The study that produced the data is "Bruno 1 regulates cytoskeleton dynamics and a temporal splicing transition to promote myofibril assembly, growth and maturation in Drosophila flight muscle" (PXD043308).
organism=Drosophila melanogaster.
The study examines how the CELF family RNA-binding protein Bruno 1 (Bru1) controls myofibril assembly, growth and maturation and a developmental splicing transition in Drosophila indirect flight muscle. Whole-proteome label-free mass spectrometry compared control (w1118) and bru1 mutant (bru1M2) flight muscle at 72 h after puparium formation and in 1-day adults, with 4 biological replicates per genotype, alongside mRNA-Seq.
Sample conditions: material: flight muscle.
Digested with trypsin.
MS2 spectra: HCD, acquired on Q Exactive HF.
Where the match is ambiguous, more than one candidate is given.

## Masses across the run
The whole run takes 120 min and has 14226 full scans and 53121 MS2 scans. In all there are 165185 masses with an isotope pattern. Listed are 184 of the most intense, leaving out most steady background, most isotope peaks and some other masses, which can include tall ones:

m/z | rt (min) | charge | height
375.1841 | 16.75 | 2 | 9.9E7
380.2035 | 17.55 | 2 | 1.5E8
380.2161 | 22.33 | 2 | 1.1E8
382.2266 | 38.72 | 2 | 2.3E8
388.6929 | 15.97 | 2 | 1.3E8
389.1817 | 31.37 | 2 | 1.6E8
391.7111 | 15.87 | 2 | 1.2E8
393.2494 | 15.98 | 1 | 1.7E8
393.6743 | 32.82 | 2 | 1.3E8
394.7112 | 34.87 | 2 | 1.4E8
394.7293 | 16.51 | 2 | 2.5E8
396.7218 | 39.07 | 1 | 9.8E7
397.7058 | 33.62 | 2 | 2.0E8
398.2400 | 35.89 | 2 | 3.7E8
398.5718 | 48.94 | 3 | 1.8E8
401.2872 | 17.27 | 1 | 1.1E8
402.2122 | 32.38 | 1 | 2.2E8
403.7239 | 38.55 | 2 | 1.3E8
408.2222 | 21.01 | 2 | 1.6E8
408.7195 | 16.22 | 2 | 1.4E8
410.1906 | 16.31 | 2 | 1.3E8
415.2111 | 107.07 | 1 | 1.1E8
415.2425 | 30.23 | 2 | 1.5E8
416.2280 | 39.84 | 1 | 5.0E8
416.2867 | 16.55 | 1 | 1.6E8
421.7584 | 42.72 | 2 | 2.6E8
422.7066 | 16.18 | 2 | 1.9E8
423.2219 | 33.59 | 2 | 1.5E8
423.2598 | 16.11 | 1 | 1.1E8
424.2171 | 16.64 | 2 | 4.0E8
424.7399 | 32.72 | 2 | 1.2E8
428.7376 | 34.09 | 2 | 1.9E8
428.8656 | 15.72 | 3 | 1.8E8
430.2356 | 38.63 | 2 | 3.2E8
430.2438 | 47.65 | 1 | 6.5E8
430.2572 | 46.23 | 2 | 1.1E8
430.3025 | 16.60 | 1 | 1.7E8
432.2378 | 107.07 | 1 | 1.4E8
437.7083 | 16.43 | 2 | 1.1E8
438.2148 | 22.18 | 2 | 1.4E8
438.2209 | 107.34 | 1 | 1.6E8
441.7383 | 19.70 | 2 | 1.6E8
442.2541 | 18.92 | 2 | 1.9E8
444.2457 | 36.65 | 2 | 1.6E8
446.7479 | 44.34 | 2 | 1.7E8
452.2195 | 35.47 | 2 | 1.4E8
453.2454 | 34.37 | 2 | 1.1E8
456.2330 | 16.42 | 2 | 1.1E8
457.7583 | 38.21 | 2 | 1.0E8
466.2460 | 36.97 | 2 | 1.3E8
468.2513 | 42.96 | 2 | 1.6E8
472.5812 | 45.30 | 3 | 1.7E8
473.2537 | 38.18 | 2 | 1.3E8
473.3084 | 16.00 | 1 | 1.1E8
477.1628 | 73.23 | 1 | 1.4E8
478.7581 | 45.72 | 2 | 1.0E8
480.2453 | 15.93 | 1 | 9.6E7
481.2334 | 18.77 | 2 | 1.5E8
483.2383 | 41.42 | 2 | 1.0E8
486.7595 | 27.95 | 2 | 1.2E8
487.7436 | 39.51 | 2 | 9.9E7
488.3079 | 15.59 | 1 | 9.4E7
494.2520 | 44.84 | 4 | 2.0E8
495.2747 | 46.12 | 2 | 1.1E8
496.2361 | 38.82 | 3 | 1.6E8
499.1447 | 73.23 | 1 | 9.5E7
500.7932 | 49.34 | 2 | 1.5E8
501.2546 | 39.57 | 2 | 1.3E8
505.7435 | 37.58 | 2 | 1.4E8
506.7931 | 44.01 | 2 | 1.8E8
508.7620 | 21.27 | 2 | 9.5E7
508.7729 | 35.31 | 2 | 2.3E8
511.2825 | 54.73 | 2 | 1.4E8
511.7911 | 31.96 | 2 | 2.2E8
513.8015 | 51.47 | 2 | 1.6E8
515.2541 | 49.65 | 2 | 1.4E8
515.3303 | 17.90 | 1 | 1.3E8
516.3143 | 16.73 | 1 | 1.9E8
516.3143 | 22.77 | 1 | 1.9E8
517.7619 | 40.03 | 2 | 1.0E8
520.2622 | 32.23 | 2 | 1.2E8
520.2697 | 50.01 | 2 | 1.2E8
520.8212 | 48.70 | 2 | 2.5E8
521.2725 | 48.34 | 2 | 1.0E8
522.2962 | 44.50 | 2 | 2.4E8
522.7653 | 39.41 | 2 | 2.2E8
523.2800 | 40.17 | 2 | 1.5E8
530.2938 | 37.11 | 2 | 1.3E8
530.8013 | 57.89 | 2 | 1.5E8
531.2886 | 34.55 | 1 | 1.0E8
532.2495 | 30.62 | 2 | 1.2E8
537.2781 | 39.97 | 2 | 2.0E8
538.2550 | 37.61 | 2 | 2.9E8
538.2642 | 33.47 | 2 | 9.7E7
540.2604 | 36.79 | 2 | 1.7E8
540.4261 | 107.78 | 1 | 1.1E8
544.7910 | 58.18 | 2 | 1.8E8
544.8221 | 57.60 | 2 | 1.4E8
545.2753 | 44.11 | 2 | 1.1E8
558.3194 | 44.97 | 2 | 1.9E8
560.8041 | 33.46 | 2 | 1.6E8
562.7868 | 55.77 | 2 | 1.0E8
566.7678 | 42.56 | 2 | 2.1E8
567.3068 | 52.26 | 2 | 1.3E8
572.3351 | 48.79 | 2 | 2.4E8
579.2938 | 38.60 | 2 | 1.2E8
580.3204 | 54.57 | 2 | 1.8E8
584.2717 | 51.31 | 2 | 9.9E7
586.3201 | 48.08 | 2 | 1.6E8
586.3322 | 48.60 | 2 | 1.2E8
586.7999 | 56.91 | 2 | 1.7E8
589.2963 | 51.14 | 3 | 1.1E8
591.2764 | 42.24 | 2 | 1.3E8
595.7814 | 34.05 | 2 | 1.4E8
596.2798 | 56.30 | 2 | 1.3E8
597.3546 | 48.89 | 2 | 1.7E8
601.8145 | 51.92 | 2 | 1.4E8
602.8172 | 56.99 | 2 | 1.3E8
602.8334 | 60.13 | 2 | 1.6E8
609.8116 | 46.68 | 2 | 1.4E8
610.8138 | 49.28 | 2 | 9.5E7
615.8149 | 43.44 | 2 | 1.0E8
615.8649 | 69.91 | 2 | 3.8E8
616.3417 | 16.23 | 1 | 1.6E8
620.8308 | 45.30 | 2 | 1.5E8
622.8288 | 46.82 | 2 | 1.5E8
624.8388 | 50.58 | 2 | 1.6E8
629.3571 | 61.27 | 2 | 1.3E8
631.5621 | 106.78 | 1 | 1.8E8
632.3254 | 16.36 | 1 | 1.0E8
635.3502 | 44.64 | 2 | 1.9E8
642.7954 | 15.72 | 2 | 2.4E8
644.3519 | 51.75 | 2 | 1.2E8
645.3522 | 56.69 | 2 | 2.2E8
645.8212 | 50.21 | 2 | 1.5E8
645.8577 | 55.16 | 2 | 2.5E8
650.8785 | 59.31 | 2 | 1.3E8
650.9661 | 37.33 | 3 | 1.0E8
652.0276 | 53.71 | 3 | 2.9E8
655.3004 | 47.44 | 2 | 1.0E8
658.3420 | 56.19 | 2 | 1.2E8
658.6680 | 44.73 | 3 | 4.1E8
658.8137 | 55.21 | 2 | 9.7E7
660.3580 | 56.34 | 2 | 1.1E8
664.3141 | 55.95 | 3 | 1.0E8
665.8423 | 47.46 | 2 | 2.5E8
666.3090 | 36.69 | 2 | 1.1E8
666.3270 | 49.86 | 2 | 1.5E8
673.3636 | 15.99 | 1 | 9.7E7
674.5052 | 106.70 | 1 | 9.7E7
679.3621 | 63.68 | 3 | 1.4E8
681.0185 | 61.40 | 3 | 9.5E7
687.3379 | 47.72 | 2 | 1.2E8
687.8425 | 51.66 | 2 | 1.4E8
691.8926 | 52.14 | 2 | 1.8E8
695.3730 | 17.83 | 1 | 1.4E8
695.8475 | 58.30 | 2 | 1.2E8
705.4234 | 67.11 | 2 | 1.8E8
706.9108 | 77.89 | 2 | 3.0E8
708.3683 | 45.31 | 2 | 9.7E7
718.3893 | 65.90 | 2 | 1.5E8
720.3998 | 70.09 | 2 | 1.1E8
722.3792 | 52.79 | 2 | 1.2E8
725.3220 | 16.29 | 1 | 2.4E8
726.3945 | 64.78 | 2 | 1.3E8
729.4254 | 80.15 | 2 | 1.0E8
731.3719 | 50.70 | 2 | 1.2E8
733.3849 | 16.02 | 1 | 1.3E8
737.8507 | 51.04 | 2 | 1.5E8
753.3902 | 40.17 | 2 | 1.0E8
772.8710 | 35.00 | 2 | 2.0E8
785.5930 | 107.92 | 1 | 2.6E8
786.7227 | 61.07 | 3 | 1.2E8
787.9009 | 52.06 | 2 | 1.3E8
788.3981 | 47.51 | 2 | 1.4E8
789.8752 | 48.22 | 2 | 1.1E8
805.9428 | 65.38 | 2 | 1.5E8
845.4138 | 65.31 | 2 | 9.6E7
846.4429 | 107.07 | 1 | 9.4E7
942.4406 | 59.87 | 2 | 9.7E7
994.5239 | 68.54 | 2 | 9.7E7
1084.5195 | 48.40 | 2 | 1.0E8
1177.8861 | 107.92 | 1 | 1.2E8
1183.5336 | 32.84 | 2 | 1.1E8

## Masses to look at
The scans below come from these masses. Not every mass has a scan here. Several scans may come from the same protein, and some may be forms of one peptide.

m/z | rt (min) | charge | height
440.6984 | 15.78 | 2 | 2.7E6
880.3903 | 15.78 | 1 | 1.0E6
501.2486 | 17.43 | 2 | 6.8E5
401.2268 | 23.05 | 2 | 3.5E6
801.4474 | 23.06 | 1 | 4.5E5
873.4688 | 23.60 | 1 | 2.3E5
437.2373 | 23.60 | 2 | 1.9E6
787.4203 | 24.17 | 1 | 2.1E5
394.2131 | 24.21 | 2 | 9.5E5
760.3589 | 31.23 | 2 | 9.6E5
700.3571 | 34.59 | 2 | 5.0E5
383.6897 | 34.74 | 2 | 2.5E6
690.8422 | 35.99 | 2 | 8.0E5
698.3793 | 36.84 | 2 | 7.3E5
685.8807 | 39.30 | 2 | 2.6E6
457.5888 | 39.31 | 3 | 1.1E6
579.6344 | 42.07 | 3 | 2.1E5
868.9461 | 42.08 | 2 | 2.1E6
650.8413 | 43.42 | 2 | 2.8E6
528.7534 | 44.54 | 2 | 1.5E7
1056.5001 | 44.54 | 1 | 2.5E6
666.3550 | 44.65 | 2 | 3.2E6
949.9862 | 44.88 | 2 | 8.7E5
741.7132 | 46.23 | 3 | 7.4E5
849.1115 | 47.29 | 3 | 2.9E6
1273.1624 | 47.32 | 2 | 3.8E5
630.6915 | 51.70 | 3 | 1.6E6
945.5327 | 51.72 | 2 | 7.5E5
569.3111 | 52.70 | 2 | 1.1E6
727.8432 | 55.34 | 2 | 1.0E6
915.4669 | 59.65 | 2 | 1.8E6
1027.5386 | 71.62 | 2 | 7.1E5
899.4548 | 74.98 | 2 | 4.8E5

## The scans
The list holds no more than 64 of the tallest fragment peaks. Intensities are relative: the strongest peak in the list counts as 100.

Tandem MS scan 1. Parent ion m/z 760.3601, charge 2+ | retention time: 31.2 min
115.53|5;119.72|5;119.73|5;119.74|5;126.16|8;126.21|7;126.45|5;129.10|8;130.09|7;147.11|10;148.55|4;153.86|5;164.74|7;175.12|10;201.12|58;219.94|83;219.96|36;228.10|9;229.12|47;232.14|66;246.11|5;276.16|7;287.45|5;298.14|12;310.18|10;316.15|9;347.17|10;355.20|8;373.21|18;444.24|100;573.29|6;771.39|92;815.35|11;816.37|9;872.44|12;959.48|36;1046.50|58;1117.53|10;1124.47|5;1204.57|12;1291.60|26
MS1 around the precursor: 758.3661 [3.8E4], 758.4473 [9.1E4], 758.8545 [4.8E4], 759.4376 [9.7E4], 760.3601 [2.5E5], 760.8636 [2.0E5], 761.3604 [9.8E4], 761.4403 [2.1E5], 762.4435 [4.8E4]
Shortlist:
  VESSASSTPTEPAEK (prob. 99%)
Interpreted peaks: 129.10: y1-H2O, 130.09: y1-NH3, 147.11: y1, 201.12: a2, 228.10: int. SSA-H2O, 229.12: b2, 246.11: int. SSA, 276.16: y2, 298.14: b3-H2O, 316.15: b3, 444.24: y4, 573.29: y5, 771.39: y7, 872.44: y8, 959.48: y9, 1046.50: y10, 1117.53: y11, 1204.57: y12, 1291.60: y13

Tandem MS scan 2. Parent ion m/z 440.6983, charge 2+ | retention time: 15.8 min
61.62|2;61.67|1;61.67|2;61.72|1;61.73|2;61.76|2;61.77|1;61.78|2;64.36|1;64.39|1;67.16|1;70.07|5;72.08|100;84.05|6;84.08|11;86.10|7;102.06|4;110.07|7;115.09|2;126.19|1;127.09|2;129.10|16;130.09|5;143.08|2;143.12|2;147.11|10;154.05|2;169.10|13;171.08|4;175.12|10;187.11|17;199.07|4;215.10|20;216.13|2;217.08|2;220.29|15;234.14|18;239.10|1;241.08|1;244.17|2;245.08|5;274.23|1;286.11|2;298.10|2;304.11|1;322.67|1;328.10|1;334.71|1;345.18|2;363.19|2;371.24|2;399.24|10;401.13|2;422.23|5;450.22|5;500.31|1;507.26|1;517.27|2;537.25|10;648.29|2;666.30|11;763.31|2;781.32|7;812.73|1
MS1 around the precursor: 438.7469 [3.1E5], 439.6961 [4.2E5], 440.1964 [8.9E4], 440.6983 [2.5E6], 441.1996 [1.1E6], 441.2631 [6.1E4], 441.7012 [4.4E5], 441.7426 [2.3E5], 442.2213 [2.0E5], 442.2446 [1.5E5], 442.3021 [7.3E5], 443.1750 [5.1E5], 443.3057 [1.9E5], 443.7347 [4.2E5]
Shortlist:
  VDESSESK (prob. 99%)
Interpreted peaks: 72.08: immonium V, 84.05: immonium E-H2O, 84.08: immonium K-NH3, 102.06: immonium E, 129.10: y1-H2O, 130.09: y1-NH3, 147.11: y1, 187.11: a2, 199.07: int. ES-H2O, 215.10: b2, 216.13: y2-H2O, 217.08: int. ES, 234.14: y2, 245.08: int. DE, 286.11: int. ESS-H2O, 304.11: int. ESS, 345.18: y3-H2O, 363.19: y3, 450.22: y4, 537.25: y5, 648.29: y6-H2O, 666.30: y6, 763.31: y7-H2O, 781.32: y7

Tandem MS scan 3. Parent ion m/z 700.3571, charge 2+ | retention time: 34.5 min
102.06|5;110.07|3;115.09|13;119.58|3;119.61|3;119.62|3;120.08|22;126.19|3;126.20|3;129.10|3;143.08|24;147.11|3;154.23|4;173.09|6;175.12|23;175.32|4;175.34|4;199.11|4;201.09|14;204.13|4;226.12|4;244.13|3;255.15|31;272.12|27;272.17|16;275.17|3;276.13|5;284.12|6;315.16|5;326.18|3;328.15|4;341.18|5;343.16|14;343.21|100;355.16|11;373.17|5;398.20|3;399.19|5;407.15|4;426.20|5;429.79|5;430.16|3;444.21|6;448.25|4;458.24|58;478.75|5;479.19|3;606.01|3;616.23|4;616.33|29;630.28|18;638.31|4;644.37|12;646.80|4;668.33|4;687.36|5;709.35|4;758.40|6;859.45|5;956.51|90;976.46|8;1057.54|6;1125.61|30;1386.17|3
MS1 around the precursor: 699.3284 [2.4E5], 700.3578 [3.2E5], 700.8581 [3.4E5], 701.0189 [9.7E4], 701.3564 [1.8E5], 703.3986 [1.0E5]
Shortlist:
  AAEATPTAAPEAATK (prob. 99%)
Interpreted peaks: 102.06: immonium E, 115.09: a2, 129.10: y1-H2O, 143.08: b2, 147.11: y1, 244.13: a3, 272.12: b3, 315.16: a4, 343.16: b4, 373.17: int. AEAT, 399.19: int. EATP, 426.20: b5-H2O, 444.21: b5, 478.75: y10^2, 616.33: y6, 687.36: y7, 758.40: y8, 859.45: y9, 956.51: y10, 1057.54: y11

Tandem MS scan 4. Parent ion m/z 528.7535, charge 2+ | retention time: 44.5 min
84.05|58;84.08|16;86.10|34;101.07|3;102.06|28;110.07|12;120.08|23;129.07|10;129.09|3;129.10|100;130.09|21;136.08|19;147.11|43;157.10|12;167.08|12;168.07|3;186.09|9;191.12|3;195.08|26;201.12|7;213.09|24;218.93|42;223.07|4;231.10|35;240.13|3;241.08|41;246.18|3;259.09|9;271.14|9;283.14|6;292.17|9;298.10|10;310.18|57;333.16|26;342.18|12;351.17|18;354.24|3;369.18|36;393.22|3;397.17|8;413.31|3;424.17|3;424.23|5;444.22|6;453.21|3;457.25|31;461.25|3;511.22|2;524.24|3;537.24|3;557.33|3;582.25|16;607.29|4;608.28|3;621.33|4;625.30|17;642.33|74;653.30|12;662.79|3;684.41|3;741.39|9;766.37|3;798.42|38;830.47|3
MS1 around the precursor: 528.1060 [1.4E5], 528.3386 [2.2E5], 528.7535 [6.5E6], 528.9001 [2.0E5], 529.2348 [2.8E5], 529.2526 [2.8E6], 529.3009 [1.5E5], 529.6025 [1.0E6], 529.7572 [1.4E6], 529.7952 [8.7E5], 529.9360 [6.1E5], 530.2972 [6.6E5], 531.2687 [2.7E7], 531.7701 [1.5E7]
Shortlist:
  EEGVNAFYK (prob. 99%)
Interpreted peaks: 84.05: immonium E-H2O, 84.08: immonium K-NH3, 102.06: a1, 120.08: immonium F, 129.10: y1-H2O, 130.09: y1-NH3, 136.08: immonium Y, 147.11: y1, 157.10: int. GV, 186.09: int. NA, 231.10: a2, 241.08: b2-H2O, 259.09: b2, 271.14: int. GVN, 292.17: y2-H2O, 298.10: b3-H2O, 310.18: y2, 333.16: int. NAF, 342.18: int. GVNA, 397.17: b4-H2O, 457.25: y3, 511.22: b5-H2O, 582.25: b6-H2O, 625.30: y5-NH3, 642.33: y5, 741.39: y6, 798.42: y7

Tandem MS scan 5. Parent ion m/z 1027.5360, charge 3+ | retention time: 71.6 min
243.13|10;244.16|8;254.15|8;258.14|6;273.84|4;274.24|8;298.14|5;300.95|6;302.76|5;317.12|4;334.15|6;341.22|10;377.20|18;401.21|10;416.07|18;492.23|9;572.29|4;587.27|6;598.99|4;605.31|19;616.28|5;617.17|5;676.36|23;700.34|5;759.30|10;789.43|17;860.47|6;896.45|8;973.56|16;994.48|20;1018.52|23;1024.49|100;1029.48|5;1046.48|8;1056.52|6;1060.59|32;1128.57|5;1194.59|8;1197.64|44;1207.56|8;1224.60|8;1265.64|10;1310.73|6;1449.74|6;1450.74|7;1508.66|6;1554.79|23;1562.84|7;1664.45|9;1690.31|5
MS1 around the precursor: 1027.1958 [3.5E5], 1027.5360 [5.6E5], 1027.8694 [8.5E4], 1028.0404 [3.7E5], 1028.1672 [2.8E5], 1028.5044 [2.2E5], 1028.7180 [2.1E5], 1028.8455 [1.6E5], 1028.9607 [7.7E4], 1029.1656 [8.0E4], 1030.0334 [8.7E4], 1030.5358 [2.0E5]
Shortlist:
  VTVAEEGARGLAKGWFPTLLGYSAQGLC(cam)K picked at isotope +1 (prob. 50%)
Interpreted peaks: 401.21: int. TVAE, 492.23: y9^2, 605.31: y5, 676.36: y6, 896.45: b9-NH3, 1197.64: y22^2, 1554.79: y14

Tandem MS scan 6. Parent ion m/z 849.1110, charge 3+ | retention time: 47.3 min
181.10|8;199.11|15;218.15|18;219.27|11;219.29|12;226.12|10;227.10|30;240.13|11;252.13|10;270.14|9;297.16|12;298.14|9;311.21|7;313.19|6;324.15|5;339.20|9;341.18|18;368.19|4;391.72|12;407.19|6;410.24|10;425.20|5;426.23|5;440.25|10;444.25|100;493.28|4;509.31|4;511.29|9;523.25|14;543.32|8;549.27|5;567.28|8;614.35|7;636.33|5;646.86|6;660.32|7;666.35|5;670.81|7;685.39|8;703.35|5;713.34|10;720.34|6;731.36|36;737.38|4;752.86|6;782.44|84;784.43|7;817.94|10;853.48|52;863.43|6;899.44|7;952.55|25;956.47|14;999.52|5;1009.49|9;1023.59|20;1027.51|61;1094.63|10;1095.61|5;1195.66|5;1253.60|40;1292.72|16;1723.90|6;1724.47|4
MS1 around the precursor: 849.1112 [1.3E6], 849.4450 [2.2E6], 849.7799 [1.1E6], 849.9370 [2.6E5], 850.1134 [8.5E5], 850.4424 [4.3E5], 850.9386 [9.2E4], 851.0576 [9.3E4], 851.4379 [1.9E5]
Shortlist:
  KTEETAAPAGAPEPTAAVAPAAVPEAK (prob. 99%)
Interpreted peaks: 181.10: int. PT-H2O, 199.11: int. PT, 218.15: y2, 226.12: int. PAG, 227.10: int. PE, 240.13: int. AAP, 252.13: int. PTA-H2O, 270.14: int. PTA, 297.16: int. APAG, 313.19: int. AAVA, 324.15: int. PEP, 339.20: int. AVAP, 341.18: b3-H2O, 391.72: y8^2, 425.20: int. PEPT, 426.23: y4-H2O, 440.25: int. PTAAV, 444.25: y4, 511.29: int. PTAAVA, 523.25: int. PAGAPE, 543.32: y5, 567.28: int. PEPTAA, 614.35: y6, 646.86: y14^2, 660.32: b6, 685.39: y7, 713.34: b7-H2O, 731.36: b7, 752.86: b16-H2O^2, 782.44: y8, 853.48: y9, 952.55: y10, 956.47: b10, 999.52: a11, 1009.49: b11-H2O, 1023.59: y11, 1027.51: b11, 1094.63: y12, 1253.60: b13, 1292.72: y14

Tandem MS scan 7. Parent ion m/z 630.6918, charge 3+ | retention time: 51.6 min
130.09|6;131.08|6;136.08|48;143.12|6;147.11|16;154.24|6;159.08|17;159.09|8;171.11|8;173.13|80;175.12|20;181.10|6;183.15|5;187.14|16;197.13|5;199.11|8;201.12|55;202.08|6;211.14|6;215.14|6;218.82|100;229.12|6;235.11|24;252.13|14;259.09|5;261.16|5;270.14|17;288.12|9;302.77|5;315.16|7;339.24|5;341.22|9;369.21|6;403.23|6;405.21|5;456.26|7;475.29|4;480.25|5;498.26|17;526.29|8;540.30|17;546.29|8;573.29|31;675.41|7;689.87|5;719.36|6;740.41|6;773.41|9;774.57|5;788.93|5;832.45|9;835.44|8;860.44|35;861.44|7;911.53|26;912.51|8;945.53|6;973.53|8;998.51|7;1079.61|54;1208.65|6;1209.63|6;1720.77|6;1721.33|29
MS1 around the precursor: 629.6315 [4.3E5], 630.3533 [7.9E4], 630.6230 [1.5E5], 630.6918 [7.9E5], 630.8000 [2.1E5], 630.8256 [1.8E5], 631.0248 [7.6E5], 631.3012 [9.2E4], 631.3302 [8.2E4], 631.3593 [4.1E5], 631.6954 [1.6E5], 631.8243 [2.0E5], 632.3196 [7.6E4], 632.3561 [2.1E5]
Shortlist:
  TVLPTAVEPAPLKPEAEK (prob. 99%)
Interpreted peaks: 130.09: y1-NH3, 147.11: y1, 173.13: a2, 201.12: b2, 252.13: int. PTA-H2O, 270.14: int. PTA, 339.24: int. PLK, 369.21: int. PTAV, 456.26: y8^2, 498.26: int. PTAVE, 526.29: y15^3, 540.30: y10^2, 573.29: y5, 689.87: y13^2, 740.41: y14^2, 788.93: y15^2, 911.53: y8, 945.53: prec^2, 1079.61: y10, 1208.65: y11

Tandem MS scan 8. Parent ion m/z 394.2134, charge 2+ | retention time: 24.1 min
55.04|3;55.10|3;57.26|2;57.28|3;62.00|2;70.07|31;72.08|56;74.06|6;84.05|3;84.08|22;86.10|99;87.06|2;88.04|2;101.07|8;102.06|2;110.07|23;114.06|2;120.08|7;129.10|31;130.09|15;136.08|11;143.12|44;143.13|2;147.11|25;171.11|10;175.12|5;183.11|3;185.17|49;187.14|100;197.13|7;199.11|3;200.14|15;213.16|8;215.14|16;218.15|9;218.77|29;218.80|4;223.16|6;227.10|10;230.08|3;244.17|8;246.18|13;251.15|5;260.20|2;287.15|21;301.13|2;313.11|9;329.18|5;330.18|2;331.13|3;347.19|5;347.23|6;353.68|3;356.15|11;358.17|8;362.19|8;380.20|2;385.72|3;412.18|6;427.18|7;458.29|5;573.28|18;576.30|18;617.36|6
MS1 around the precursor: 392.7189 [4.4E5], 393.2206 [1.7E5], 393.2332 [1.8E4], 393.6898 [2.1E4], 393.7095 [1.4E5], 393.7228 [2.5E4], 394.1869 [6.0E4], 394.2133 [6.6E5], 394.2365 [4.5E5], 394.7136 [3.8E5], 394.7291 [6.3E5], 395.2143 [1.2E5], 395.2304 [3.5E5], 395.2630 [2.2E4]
Shortlist:
  TLPEEAK (prob. 90%)
Interpreted peaks: 70.07: immonium P, 74.06: a1, 84.05: immonium E-H2O, 84.08: immonium K-NH3, 86.10: immonium L/I, 102.06: immonium E, 129.10: y1-H2O, 130.09: y1-NH3, 147.11: y1, 187.14: a2, 197.13: b2-H2O, 199.11: int. PE-CO, 200.14: y2-H2O, 215.14: b2, 218.15: y2, 227.10: int. PE, 287.15: y5^2, 329.18: y3-H2O, 347.19: y3, 356.15: int. PEE, 427.18: int. PEEA, 573.28: y5

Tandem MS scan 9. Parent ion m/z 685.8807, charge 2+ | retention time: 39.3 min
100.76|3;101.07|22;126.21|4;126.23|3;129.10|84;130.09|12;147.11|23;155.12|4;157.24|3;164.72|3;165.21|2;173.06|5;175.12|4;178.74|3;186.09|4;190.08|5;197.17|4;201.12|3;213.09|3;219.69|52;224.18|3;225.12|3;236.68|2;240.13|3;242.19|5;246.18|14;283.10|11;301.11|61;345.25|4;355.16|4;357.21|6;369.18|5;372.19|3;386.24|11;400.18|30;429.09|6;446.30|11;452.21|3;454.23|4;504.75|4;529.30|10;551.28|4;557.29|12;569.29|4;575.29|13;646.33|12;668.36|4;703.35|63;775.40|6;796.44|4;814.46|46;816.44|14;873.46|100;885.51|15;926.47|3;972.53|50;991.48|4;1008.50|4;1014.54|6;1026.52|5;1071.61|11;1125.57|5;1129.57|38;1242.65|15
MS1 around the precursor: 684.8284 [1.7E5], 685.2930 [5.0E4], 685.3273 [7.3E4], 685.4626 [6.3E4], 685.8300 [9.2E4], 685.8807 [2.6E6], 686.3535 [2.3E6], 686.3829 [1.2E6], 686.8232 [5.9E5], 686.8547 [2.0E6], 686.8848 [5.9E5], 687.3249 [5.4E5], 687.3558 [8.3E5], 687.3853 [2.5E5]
Shortlist:
  KIDEAPAAETVVK (prob. 99%)
Interpreted peaks: 129.10: y1-H2O, 130.09: y1-NH3, 147.11: y1, 224.18: b2-H2O, 240.13: int. APA, 242.19: b2, 246.18: y2, 345.25: y3, 357.21: b3, 369.18: int. EAPA, 446.30: y4, 454.23: b9-H2O^2, 504.75: b10-H2O^2, 557.29: b5, 569.29: int. PAAETV, 814.46: y8, 885.51: y9, 1008.50: b10-H2O, 1014.54: y10, 1026.52: b10, 1125.57: b11, 1129.57: y11, 1242.65: y12
Likely interfering peptide: DGQVVGIGAGQQSR/2 at m/z 686.35, with 173.06: b2, 175.12: y1, 301.11: b3, 400.18: b4, 575.29: y5, 703.35: y7, 873.46: y9, 972.53: y10

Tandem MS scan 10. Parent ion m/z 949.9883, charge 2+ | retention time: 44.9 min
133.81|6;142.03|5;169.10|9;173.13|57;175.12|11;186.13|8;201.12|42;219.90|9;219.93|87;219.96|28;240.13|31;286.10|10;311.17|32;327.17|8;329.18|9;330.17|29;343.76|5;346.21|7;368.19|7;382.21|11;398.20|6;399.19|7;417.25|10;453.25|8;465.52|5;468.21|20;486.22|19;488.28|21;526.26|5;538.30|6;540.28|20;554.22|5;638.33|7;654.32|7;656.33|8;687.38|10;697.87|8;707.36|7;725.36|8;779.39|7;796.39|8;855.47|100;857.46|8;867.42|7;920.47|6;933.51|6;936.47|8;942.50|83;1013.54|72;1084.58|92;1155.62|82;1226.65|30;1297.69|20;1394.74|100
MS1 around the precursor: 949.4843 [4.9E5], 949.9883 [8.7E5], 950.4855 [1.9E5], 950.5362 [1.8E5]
Shortlist:
  SIESSPAAAAASPAAQAAQAK picked at isotope +1 (prob. 99%)
Interpreted peaks: 169.10: int. PA, 173.13: a2, 201.12: b2, 240.13: int. PAA, 311.17: int. PAAA, 327.17: int. SPAA, 329.18: y3-NH3, 330.17: b3, 346.21: y3, 368.19: int. PAAQ, 382.21: int. PAAAA, 399.19: b4-H2O, 417.25: y4, 453.25: int. PAAAAA, 486.22: b5-H2O, 488.28: y5, 654.32: b7-H2O, 687.38: y7, 697.87: y16^2, 796.39: b9-H2O, 855.47: y9, 867.42: b10-H2O, 942.50: y10, 1013.54: y11, 1084.58: y12, 1155.62: y13, 1226.65: y14, 1297.69: y15, 1394.74: y16

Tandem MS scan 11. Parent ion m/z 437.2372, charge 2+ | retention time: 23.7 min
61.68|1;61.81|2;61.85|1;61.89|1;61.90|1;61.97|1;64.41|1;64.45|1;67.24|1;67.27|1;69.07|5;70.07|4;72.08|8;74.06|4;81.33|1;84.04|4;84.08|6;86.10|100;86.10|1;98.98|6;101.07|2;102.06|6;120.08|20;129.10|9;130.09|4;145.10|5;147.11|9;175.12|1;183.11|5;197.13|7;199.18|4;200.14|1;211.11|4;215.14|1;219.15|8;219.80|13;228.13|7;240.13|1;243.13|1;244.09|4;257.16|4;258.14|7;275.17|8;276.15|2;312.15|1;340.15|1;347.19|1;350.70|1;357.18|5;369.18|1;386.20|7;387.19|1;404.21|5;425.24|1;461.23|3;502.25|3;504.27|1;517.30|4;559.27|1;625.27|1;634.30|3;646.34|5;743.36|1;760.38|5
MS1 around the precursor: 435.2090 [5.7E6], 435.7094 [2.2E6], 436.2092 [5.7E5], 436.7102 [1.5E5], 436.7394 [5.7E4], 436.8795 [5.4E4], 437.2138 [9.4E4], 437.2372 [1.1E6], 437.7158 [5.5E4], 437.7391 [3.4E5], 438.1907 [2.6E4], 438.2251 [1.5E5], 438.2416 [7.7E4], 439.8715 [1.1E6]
Shortlist:
  INEIEQK (prob. 99%)
Interpreted peaks: 84.04: immonium E-H2O, 84.08: immonium K-NH3, 86.10: immonium L/I, 101.07: immonium Q, 102.06: immonium E, 129.10: y1-H2O, 130.09: y1-NH3, 147.11: y1, 200.14: a2, 211.11: b2-NH3, 215.14: int. EI-CO, 228.13: b2, 243.13: int. EI, 244.09: int. NE, 257.16: y2-H2O, 258.14: y2-NH3, 275.17: y2, 340.15: b3-NH3, 357.18: b3, 386.20: y3-H2O, 387.19: y3-NH3, 404.21: y3, 517.30: y4, 646.34: y5, 743.36: y6-NH3, 760.38: y6

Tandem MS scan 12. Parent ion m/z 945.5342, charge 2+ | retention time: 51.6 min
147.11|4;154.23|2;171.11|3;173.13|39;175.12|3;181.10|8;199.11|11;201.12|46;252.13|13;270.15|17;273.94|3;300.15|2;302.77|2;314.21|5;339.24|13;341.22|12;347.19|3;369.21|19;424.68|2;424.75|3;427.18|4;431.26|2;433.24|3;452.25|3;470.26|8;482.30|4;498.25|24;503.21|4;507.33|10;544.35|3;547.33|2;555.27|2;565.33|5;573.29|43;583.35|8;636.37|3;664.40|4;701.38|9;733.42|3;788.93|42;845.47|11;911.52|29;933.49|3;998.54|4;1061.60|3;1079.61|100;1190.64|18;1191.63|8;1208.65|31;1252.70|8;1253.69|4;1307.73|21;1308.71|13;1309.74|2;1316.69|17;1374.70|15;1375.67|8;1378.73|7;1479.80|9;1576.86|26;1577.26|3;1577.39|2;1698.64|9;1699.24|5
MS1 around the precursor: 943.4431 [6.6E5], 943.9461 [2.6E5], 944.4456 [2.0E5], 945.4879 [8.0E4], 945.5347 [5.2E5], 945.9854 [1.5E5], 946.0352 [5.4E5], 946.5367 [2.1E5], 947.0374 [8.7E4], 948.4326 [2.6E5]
The same neutral mass as scan 7, at another charge and at about the same time. Recurring here: that scan's b2, y1, y5, y8, y10, y11 and y15^2.
Shortlist:
  TVLPTAVEPAPLKPEAEK (prob. 98%)
Interpreted peaks: 147.11: y1, 171.11: int. AV, 173.13: a2, 181.10: int. PT-H2O, 199.11: int. PT, 201.12: b2, 252.13: int. PTA-H2O, 270.15: int. PTA, 300.15: int. AVE, 314.21: b3, 339.24: int. PLK, 347.19: y3, 369.21: int. PTAV, 427.18: int. PEAE, 498.25: int. PTAVE, 507.33: int. PAPLK, 555.27: y5-H2O, 565.33: b6-H2O, 573.29: y5, 583.35: b6, 636.37: int. PLKPEA, 664.40: b7-H2O, 701.38: y6, 788.93: y15^2, 845.47: y16^2, 911.52: y8, 1061.60: y10-H2O, 1079.61: y10, 1190.64: y11-H2O, 1191.63: y11-NH3, 1208.65: y11, 1307.73: y12, 1479.80: y14, 1576.86: y15

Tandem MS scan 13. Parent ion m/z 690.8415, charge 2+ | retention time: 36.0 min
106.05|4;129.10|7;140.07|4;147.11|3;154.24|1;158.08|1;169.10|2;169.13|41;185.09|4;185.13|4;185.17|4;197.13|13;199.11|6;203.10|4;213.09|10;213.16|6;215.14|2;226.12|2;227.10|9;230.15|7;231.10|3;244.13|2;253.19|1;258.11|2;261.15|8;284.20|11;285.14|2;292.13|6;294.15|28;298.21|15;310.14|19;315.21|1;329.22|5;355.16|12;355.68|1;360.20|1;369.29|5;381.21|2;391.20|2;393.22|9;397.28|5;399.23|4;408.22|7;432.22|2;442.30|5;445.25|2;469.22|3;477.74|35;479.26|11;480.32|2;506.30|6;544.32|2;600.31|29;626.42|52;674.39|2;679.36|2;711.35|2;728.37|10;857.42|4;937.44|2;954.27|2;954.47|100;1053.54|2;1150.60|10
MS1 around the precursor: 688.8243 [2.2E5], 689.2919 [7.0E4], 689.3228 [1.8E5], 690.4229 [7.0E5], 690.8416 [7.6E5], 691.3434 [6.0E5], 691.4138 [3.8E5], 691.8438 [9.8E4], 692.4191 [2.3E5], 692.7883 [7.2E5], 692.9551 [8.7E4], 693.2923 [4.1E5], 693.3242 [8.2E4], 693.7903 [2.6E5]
Shortlist:
  ETPVPEQPARQE (prob. 99%)
Interpreted peaks: 169.10: int. PA, 169.13: int. PV-CO, 197.13: int. PV, 199.11: int. TP, 203.10: a2, 213.09: b2-H2O, 226.12: int. QP, 227.10: int. PE, 231.10: b2, 258.11: y2-H2O, 310.14: b3-H2O, 355.16: int. PEQ, 355.68: y6-H2O^2, 432.22: y3, 469.22: y8-NH3^2, 477.74: y8^2, 600.31: y5, 711.35: y6-NH3, 728.37: y6, 857.42: y7, 937.44: y8-NH3, 954.47: y8, 1053.54: y9, 1150.60: y10

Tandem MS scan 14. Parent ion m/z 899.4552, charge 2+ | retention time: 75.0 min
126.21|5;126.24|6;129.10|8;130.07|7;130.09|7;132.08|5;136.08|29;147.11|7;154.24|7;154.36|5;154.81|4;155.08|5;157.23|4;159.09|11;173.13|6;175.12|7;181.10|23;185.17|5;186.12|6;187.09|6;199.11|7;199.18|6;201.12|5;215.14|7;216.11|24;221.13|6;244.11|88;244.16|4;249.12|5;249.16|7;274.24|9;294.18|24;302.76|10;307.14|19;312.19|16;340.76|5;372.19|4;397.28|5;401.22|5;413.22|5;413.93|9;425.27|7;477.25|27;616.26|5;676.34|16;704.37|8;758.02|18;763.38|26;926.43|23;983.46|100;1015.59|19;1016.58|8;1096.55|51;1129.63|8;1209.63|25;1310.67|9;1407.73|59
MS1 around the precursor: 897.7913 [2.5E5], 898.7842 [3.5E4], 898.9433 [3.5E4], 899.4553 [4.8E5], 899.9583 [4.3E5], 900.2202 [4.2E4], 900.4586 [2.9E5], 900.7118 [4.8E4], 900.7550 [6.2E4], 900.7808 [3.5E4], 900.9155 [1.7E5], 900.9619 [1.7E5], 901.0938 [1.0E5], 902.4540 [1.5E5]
Shortlist:
  GWFPTLLGYSAQGLC(cam)K (prob. 99%)
Interpreted peaks: 129.10: y1-H2O, 130.09: y1-NH3, 136.08: immonium Y, 147.11: y1, 159.09: immonium W, 181.10: int. PT-H2O, 199.11: int. PT, 215.14: int. TL, 216.11: a2, 244.11: b2, 294.18: int. PTL-H2O, 307.14: y2, 312.19: int. PTL, 425.27: int. PTLL, 477.25: y4, 676.34: y6, 704.37: y13^2, 763.38: y7, 926.43: y8, 983.46: y9, 1096.55: y10, 1209.63: y11, 1310.67: y12, 1407.73: y13

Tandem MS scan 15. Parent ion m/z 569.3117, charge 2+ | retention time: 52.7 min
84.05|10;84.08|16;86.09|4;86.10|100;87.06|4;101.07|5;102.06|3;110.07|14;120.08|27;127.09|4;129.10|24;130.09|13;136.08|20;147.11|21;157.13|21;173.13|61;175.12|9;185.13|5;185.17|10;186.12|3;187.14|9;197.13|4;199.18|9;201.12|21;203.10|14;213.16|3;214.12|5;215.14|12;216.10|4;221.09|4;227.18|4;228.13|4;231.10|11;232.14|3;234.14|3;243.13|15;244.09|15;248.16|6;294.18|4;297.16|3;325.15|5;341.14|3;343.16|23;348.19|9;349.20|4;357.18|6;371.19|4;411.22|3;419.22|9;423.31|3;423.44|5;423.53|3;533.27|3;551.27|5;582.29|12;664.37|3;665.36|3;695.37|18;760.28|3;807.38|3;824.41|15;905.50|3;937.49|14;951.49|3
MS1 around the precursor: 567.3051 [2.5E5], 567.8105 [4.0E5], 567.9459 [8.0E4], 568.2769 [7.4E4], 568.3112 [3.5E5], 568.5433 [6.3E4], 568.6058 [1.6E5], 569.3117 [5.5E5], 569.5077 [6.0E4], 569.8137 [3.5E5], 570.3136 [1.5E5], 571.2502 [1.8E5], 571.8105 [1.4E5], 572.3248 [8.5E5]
Shortlist:
  SIIELYANSK (prob. 99%)
Interpreted peaks: 84.05: immonium E-H2O, 84.08: immonium K-NH3, 86.10: immonium L/I, 87.06: immonium N, 102.06: immonium E, 129.10: y1-H2O, 130.09: y1-NH3, 136.08: immonium Y, 147.11: y1, 173.13: a2, 199.18: int. II-CO, 201.12: b2, 215.14: int. IE-CO, 227.18: int. II, 234.14: y2, 243.13: int. IE, 348.19: y3, 419.22: y4, 582.29: y5, 695.37: y6, 807.38: y7-NH3, 824.41: y7, 937.49: y8

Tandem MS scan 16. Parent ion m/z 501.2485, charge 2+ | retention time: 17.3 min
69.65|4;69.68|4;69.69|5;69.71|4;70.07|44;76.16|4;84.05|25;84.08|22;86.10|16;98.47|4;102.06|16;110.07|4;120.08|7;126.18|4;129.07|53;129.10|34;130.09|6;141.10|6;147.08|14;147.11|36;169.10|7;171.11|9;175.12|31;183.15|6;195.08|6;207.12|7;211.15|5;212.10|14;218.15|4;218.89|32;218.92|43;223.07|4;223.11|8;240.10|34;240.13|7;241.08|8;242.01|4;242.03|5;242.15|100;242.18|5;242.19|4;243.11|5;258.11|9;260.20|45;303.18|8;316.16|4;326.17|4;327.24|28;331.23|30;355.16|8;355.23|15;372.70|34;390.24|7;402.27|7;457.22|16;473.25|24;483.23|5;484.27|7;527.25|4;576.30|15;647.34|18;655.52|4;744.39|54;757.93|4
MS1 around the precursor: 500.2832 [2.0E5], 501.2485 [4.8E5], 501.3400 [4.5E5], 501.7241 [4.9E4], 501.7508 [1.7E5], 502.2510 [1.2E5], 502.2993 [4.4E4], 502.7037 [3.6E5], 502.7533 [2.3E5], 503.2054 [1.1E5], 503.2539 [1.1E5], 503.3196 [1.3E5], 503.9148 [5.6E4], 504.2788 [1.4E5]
Shortlist:
  EQPAADTAAK (prob. 99%)
Interpreted peaks: 70.07: immonium P, 84.05: immonium E-H2O, 84.08: immonium K-NH3, 102.06: a1, 129.10: y1-H2O, 130.09: y1-NH3, 147.11: y1, 218.15: y2, 240.10: b2-H2O, 240.13: int. PAA, 241.08: b2-NH3, 258.11: b2, 355.16: b3, 372.70: y8^2, 390.24: y4, 527.25: int. PAADTA, 576.30: y6, 647.34: y7, 744.39: y8

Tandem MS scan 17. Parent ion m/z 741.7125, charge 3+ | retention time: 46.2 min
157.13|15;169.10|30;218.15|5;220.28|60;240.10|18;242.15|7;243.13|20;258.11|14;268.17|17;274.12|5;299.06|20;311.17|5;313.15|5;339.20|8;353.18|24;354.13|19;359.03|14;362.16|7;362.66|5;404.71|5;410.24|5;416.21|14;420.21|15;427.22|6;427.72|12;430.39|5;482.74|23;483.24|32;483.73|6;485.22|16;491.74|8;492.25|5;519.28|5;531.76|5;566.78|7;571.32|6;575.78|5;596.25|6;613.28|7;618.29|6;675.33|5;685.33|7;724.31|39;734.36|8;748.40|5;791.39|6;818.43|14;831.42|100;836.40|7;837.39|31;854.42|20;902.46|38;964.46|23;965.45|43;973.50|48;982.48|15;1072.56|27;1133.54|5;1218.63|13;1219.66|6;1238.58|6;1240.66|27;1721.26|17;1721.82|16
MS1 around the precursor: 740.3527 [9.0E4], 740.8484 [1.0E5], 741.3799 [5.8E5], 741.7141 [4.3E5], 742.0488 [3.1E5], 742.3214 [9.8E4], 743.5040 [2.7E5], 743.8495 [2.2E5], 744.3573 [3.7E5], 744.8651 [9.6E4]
Shortlist:
  QPSHYQIQPAVAAPSQVASDK picked at isotope +1 (prob. 99%)
Interpreted peaks: 169.10: int. PA, 242.15: int. QI, 268.17: int. PAV, 313.15: b3, 339.20: int. IQP, 362.16: b6-H2O^2, 362.66: b6-NH3^2, 410.24: int. IQPA, 416.21: y8^2, 420.21: y4, 427.72: b7^2, 482.74: b8-H2O^2, 483.24: b8-H2O^2 isotope, 491.74: b8^2, 519.28: y5, 531.76: b9-NH3^2, 566.78: b10-H2O^2, 575.78: b10^2, 596.25: b5-NH3, 613.28: b5, 724.31: b6-NH3, 734.36: y7, 831.42: y8, 836.40: b7-H2O, 837.39: b7-NH3, 854.42: b7, 902.46: y9, 964.46: b8-H2O, 965.45: b8-NH3, 973.50: y10, 982.48: b8, 1072.56: y11, 1133.54: b10-NH3, 1240.66: y13

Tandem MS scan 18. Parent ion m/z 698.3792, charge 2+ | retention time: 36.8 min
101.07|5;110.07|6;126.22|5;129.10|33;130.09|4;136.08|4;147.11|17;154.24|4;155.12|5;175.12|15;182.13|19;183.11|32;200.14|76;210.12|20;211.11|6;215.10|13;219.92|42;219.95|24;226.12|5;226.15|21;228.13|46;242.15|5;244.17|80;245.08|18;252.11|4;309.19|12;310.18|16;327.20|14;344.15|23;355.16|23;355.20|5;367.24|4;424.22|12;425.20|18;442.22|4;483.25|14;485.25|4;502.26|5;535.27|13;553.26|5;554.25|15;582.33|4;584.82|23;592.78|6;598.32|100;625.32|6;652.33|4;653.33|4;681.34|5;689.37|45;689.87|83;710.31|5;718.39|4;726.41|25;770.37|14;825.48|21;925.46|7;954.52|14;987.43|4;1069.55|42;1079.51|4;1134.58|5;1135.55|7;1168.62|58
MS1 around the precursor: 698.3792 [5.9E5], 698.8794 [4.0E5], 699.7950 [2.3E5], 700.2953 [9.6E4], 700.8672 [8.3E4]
Shortlist:
  QVVDEVKPQEPK (prob. 99%)
Interpreted peaks: 101.07: a1, 129.10: y1-H2O, 130.09: y1-NH3, 147.11: y1, 200.14: a2, 210.12: b2-H2O, 211.11: b2-NH3, 215.10: int. VD, 226.12: int. PQ, 226.15: y2-H2O, 228.13: b2, 244.17: y2, 245.08: int. DE, 309.19: b3-H2O, 310.18: b3-NH3, 327.20: b3, 344.15: int. VDE, 355.16: int. PQE, 355.20: y3-H2O, 424.22: b4-H2O, 425.20: b4-NH3, 442.22: b4, 483.25: y4-H2O, 535.27: y9^2, 553.26: b5-H2O, 554.25: b5-NH3, 584.82: y10^2, 598.32: y5, 625.32: b11^2, 652.33: b6-H2O, 689.37: prec-H2O^2, 689.87: prec-NH3^2, 726.41: y6, 825.48: y7, 954.52: y8, 1069.55: y9, 1134.58: b10-H2O, 1135.55: b10-NH3, 1168.62: y10

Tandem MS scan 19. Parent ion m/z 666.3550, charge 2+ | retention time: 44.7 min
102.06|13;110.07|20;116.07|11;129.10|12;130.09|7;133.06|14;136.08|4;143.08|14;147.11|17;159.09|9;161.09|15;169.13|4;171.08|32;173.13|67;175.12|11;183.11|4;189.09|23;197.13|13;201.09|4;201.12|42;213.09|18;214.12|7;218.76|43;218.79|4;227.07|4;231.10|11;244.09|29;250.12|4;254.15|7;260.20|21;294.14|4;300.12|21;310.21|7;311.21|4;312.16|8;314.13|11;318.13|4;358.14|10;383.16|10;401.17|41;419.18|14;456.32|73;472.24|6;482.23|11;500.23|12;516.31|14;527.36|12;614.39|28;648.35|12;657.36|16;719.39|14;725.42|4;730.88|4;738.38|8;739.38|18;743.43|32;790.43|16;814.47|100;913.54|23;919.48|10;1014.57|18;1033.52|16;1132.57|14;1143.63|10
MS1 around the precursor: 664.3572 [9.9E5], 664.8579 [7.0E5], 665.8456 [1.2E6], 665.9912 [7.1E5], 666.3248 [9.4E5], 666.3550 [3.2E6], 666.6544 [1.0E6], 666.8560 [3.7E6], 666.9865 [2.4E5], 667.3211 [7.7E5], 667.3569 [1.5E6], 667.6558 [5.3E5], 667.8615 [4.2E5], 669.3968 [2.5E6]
Shortlist:
  STETVAESAPVLK (prob. 99%)
Interpreted peaks: 102.06: immonium E, 129.10: y1-H2O, 130.09: y1-NH3, 147.11: y1, 161.09: a2, 169.13: int. PV-CO, 171.08: b2-H2O, 173.13: int. TV-CO, 183.11: int. TV-H2O, 189.09: b2, 197.13: int. PV, 201.09: int. AE, 201.12: int. TV, 213.09: int. TE-H2O, 231.10: int. TE, 260.20: y2, 300.12: b3-H2O, 310.21: int. PVL, 318.13: b3, 401.17: b4-H2O, 419.18: b4, 456.32: y4, 500.23: b5-H2O, 527.36: y5, 614.39: y6, 657.36: prec-H2O^2, 725.42: y7-H2O, 743.43: y7, 814.47: y8, 913.54: y9, 1143.63: y11

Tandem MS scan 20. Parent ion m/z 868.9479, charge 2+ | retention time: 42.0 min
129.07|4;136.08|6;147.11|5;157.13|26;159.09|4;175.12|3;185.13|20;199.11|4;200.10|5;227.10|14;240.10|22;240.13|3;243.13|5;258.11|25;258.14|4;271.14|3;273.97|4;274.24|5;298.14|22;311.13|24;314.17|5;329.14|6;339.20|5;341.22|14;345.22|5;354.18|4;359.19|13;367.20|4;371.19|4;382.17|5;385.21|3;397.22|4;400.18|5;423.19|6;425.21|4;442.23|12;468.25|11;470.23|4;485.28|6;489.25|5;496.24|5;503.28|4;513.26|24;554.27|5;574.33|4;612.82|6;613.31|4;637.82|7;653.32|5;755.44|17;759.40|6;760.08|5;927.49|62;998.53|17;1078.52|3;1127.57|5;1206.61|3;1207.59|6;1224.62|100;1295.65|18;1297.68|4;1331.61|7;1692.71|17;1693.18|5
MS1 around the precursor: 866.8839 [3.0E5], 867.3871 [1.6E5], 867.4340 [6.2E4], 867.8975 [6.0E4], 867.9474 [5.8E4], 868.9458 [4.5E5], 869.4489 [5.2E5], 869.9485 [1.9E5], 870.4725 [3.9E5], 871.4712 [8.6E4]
Shortlist:
  AIEQAPEAPAANAEVQK (prob. 99%)
Interpreted peaks: 147.11: y1, 157.13: a2, 185.13: b2, 199.11: int. PE-CO, 200.10: int. QA, 227.10: int. PE, 240.10: int. EQ-H2O, 240.13: int. APA, 243.13: int. IE, 258.11: int. EQ, 298.14: int. APE, 311.13: int. EQA-H2O, 314.17: b3, 329.14: int. EQA, 354.18: int. PAAN, 425.21: int. PAANA, 442.23: b4, 485.28: y4-H2O, 496.24: b5-NH3, 503.28: y4, 513.26: b5, 574.33: y5, 612.82: y12^2, 759.40: y7, 927.49: y9, 998.53: y10, 1127.57: y11, 1206.61: y12-H2O, 1207.59: y12-NH3, 1224.62: y12, 1295.65: y13

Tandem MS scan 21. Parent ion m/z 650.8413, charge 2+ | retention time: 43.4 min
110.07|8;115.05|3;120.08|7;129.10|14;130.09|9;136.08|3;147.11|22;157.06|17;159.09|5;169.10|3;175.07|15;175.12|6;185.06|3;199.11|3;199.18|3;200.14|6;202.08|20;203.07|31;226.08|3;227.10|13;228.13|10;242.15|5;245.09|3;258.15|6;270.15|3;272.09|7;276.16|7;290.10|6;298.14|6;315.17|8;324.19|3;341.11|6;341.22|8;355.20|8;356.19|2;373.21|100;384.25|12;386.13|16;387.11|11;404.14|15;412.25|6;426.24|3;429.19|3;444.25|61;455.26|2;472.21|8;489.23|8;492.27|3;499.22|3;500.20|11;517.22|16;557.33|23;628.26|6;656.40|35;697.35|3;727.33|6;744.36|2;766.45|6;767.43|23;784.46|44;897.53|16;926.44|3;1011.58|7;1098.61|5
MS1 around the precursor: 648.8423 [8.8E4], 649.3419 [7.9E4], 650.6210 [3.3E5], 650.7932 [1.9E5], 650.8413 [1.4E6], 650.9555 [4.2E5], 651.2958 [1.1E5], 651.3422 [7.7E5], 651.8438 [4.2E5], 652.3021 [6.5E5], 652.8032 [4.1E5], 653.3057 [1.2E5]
Shortlist:
  SDSNIQVIAPEK (prob. 99%)
Interpreted peaks: 129.10: y1-H2O, 130.09: y1-NH3, 147.11: y1, 169.10: int. AP, 175.07: a2, 185.06: b2-H2O, 199.11: int. PE-CO, 200.14: int. NI-CO, 202.08: int. SN, 203.07: b2, 227.10: int. PE, 228.13: int. NI, 242.15: int. IQ, 258.15: y2-H2O, 272.09: b3-H2O, 276.16: y2, 290.10: b3, 298.14: int. APE, 315.17: int. SNI, 341.22: int. IQV, 355.20: y3-H2O, 356.19: int. NIQ, 373.21: y3, 386.13: b4-H2O, 387.11: b4-NH3, 404.14: b4, 412.25: int. QVIA, 426.24: y4-H2O, 444.25: y4, 455.26: int. NIQV, 489.23: a5, 499.22: b5-H2O, 500.20: b5-NH3, 517.22: b5, 557.33: y5, 628.26: b6-NH3, 656.40: y6, 727.33: b7-NH3, 744.36: b7, 766.45: y7-H2O, 767.43: y7-NH3, 784.46: y7, 897.53: y8, 1011.58: y9, 1098.61: y10

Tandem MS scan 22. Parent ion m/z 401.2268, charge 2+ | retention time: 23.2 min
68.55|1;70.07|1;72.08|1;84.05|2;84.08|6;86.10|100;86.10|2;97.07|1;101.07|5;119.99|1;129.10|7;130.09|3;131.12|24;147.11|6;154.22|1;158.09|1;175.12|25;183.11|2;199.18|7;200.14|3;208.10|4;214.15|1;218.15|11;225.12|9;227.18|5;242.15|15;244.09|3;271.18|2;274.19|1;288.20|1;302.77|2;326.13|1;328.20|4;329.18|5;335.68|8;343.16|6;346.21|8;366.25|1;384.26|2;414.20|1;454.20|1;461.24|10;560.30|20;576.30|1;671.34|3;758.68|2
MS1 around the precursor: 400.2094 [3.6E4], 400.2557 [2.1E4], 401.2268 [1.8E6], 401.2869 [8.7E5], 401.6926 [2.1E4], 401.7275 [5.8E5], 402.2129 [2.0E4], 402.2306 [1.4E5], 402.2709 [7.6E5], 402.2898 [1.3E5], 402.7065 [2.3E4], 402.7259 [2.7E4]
Shortlist:
  LQVDQAK (prob. 99%)
Interpreted peaks: 72.08: immonium V, 84.05: immonium Q-NH3, 84.08: immonium K-NH3, 86.10: immonium L/I, 101.07: immonium Q, 129.10: y1-H2O, 130.09: y1-NH3, 147.11: y1, 200.14: y2-H2O, 214.15: a2, 218.15: y2, 225.12: b2-NH3, 242.15: b2, 244.09: int. DQ, 328.20: y3-H2O, 329.18: y3-NH3, 335.68: y6-H2O^2, 343.16: int. QVD, 346.21: y3, 414.20: int. VDQA, 461.24: y4, 560.30: y5, 671.34: y6-NH3

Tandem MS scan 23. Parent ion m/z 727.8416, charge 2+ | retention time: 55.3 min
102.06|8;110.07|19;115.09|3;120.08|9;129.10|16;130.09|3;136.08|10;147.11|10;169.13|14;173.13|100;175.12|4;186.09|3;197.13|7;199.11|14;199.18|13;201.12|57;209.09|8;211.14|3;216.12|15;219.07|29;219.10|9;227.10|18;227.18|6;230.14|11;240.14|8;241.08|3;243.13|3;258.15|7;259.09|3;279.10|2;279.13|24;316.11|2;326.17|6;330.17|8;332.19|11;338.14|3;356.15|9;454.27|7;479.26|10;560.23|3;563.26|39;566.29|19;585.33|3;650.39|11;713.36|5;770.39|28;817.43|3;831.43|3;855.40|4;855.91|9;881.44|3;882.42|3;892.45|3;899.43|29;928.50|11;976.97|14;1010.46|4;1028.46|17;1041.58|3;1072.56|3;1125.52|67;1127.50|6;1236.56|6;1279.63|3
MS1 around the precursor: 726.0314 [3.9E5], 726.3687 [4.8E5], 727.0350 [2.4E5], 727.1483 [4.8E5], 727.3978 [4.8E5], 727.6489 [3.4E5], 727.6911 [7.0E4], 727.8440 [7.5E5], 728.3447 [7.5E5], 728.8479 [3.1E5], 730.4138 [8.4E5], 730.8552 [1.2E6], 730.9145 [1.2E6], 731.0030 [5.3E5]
Shortlist:
  SLEPEEGFSFGQK (prob. 99%)
Interpreted peaks: 102.06: immonium E, 120.08: immonium F, 129.10: y1-H2O, 130.09: y1-NH3, 147.11: y1, 173.13: a2, 186.09: int. GQ, 199.11: int. EP-CO, 201.12: b2, 209.09: int. EP-H2O, 227.10: int. EP, 241.08: int. EE-H2O, 243.13: int. LE, 258.15: y2-NH3, 259.09: int. EE, 316.11: int. EEG, 330.17: b3, 332.19: y3, 338.14: int. EPE-H2O, 356.15: int. EPE, 479.26: y4, 560.23: int. PEEGF, 563.26: y10^2, 566.29: y5, 713.36: y6, 770.39: y7, 899.43: y8, 1010.46: y9-H2O, 1028.46: y9, 1125.52: y10, 1236.56: y11-H2O

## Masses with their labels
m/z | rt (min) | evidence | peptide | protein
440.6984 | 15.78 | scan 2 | VDESSESK | bnb
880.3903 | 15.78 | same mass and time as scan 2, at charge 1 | VDESSESK | bnb
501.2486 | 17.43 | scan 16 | EQPAADTAAK | bnb
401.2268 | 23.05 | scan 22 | LQVDQAK | Mpcp2
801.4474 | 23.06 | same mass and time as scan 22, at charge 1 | LQVDQAK | Mpcp2
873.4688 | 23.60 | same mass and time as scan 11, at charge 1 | INEIEQK | bnb
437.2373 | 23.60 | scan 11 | INEIEQK | bnb
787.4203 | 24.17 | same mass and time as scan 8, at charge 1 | TLPEEAK | bnb
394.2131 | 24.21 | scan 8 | TLPEEAK | bnb
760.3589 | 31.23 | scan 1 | VESSASSTPTEPAEK | GH02014p (Q8MSK7)
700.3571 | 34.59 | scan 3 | AAEATPTAAPEAATK | bnb
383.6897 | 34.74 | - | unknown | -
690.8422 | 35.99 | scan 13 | ETPVPEQPARQE | bnb
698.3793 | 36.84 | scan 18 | QVVDEVKPQEPK | bnb
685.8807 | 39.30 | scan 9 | KIDEAPAAETVVK | bnb
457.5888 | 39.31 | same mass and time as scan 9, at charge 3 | KIDEAPAAETVVK | bnb
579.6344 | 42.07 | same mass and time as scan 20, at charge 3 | AIEQAPEAPAANAEVQK | bnb
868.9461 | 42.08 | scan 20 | AIEQAPEAPAANAEVQK | bnb
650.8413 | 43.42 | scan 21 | SDSNIQVIAPEK | bnb
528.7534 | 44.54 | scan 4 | EEGVNAFYK | Mpcp2
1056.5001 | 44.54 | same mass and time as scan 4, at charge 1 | EEGVNAFYK | Mpcp2
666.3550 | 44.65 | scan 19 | STETVAESAPVLK | bnb
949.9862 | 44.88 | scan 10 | SIESSPAAAAASPAAQAAQAK picked at isotope +1 | bnb
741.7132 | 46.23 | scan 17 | QPSHYQIQPAVAAPSQVASDK picked at isotope +1 | GH02014p (Q8MSK7)
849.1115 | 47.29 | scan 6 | KTEETAAPAGAPEPTAAVAPAAVPEAK | bnb
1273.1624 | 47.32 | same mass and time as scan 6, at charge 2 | KTEETAAPAGAPEPTAAVAPAAVPEAK | bnb
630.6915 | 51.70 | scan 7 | TVLPTAVEPAPLKPEAEK | bnb
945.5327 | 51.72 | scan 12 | TVLPTAVEPAPLKPEAEK | bnb
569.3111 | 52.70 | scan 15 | SIIELYANSK | GH02014p (Q8MSK7)
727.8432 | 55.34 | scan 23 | SLEPEEGFSFGQK | GH02014p (Q8MSK7)
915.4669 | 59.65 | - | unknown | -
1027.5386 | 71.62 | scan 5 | VTVAEEGARGLAKGWFPTLLGYSAQGLC(cam)K picked at isotope +1 (only a guess) | Mpcp2, if the peptide is right
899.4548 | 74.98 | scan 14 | GWFPTLLGYSAQGLC(cam)K | Mpcp2

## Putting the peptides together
- Scans 1, 15, 17 and 23: 4 peptides of GH02014p (CG6356, Q8MSK7). These scans cover residues 321-341, 343-355, 363-372 and 555-569 of its 570 residues.
- Scans 2, 3, 6, 7, 8, 9, 10, 11, 12, 13, 16, 18, 19, 20 and 21: 14 peptides of Protein bangles and beads (bnb, P29746). These scans cover residues 42-59, 118-124, 159-187, 207-218, 220-226, 241-267, 269-289, 302-314, 337-346, 353-392 and 424-431 of its 442 residues.
- Scans 4, 14 and 22: 3 peptides of Phosphate carrier protein, mitochondrial (Mpcp2, Q9XZE4). These scans cover residues 90-96, 119-134 and 207-215 of its 356 residues. Scan 5 may belong here too.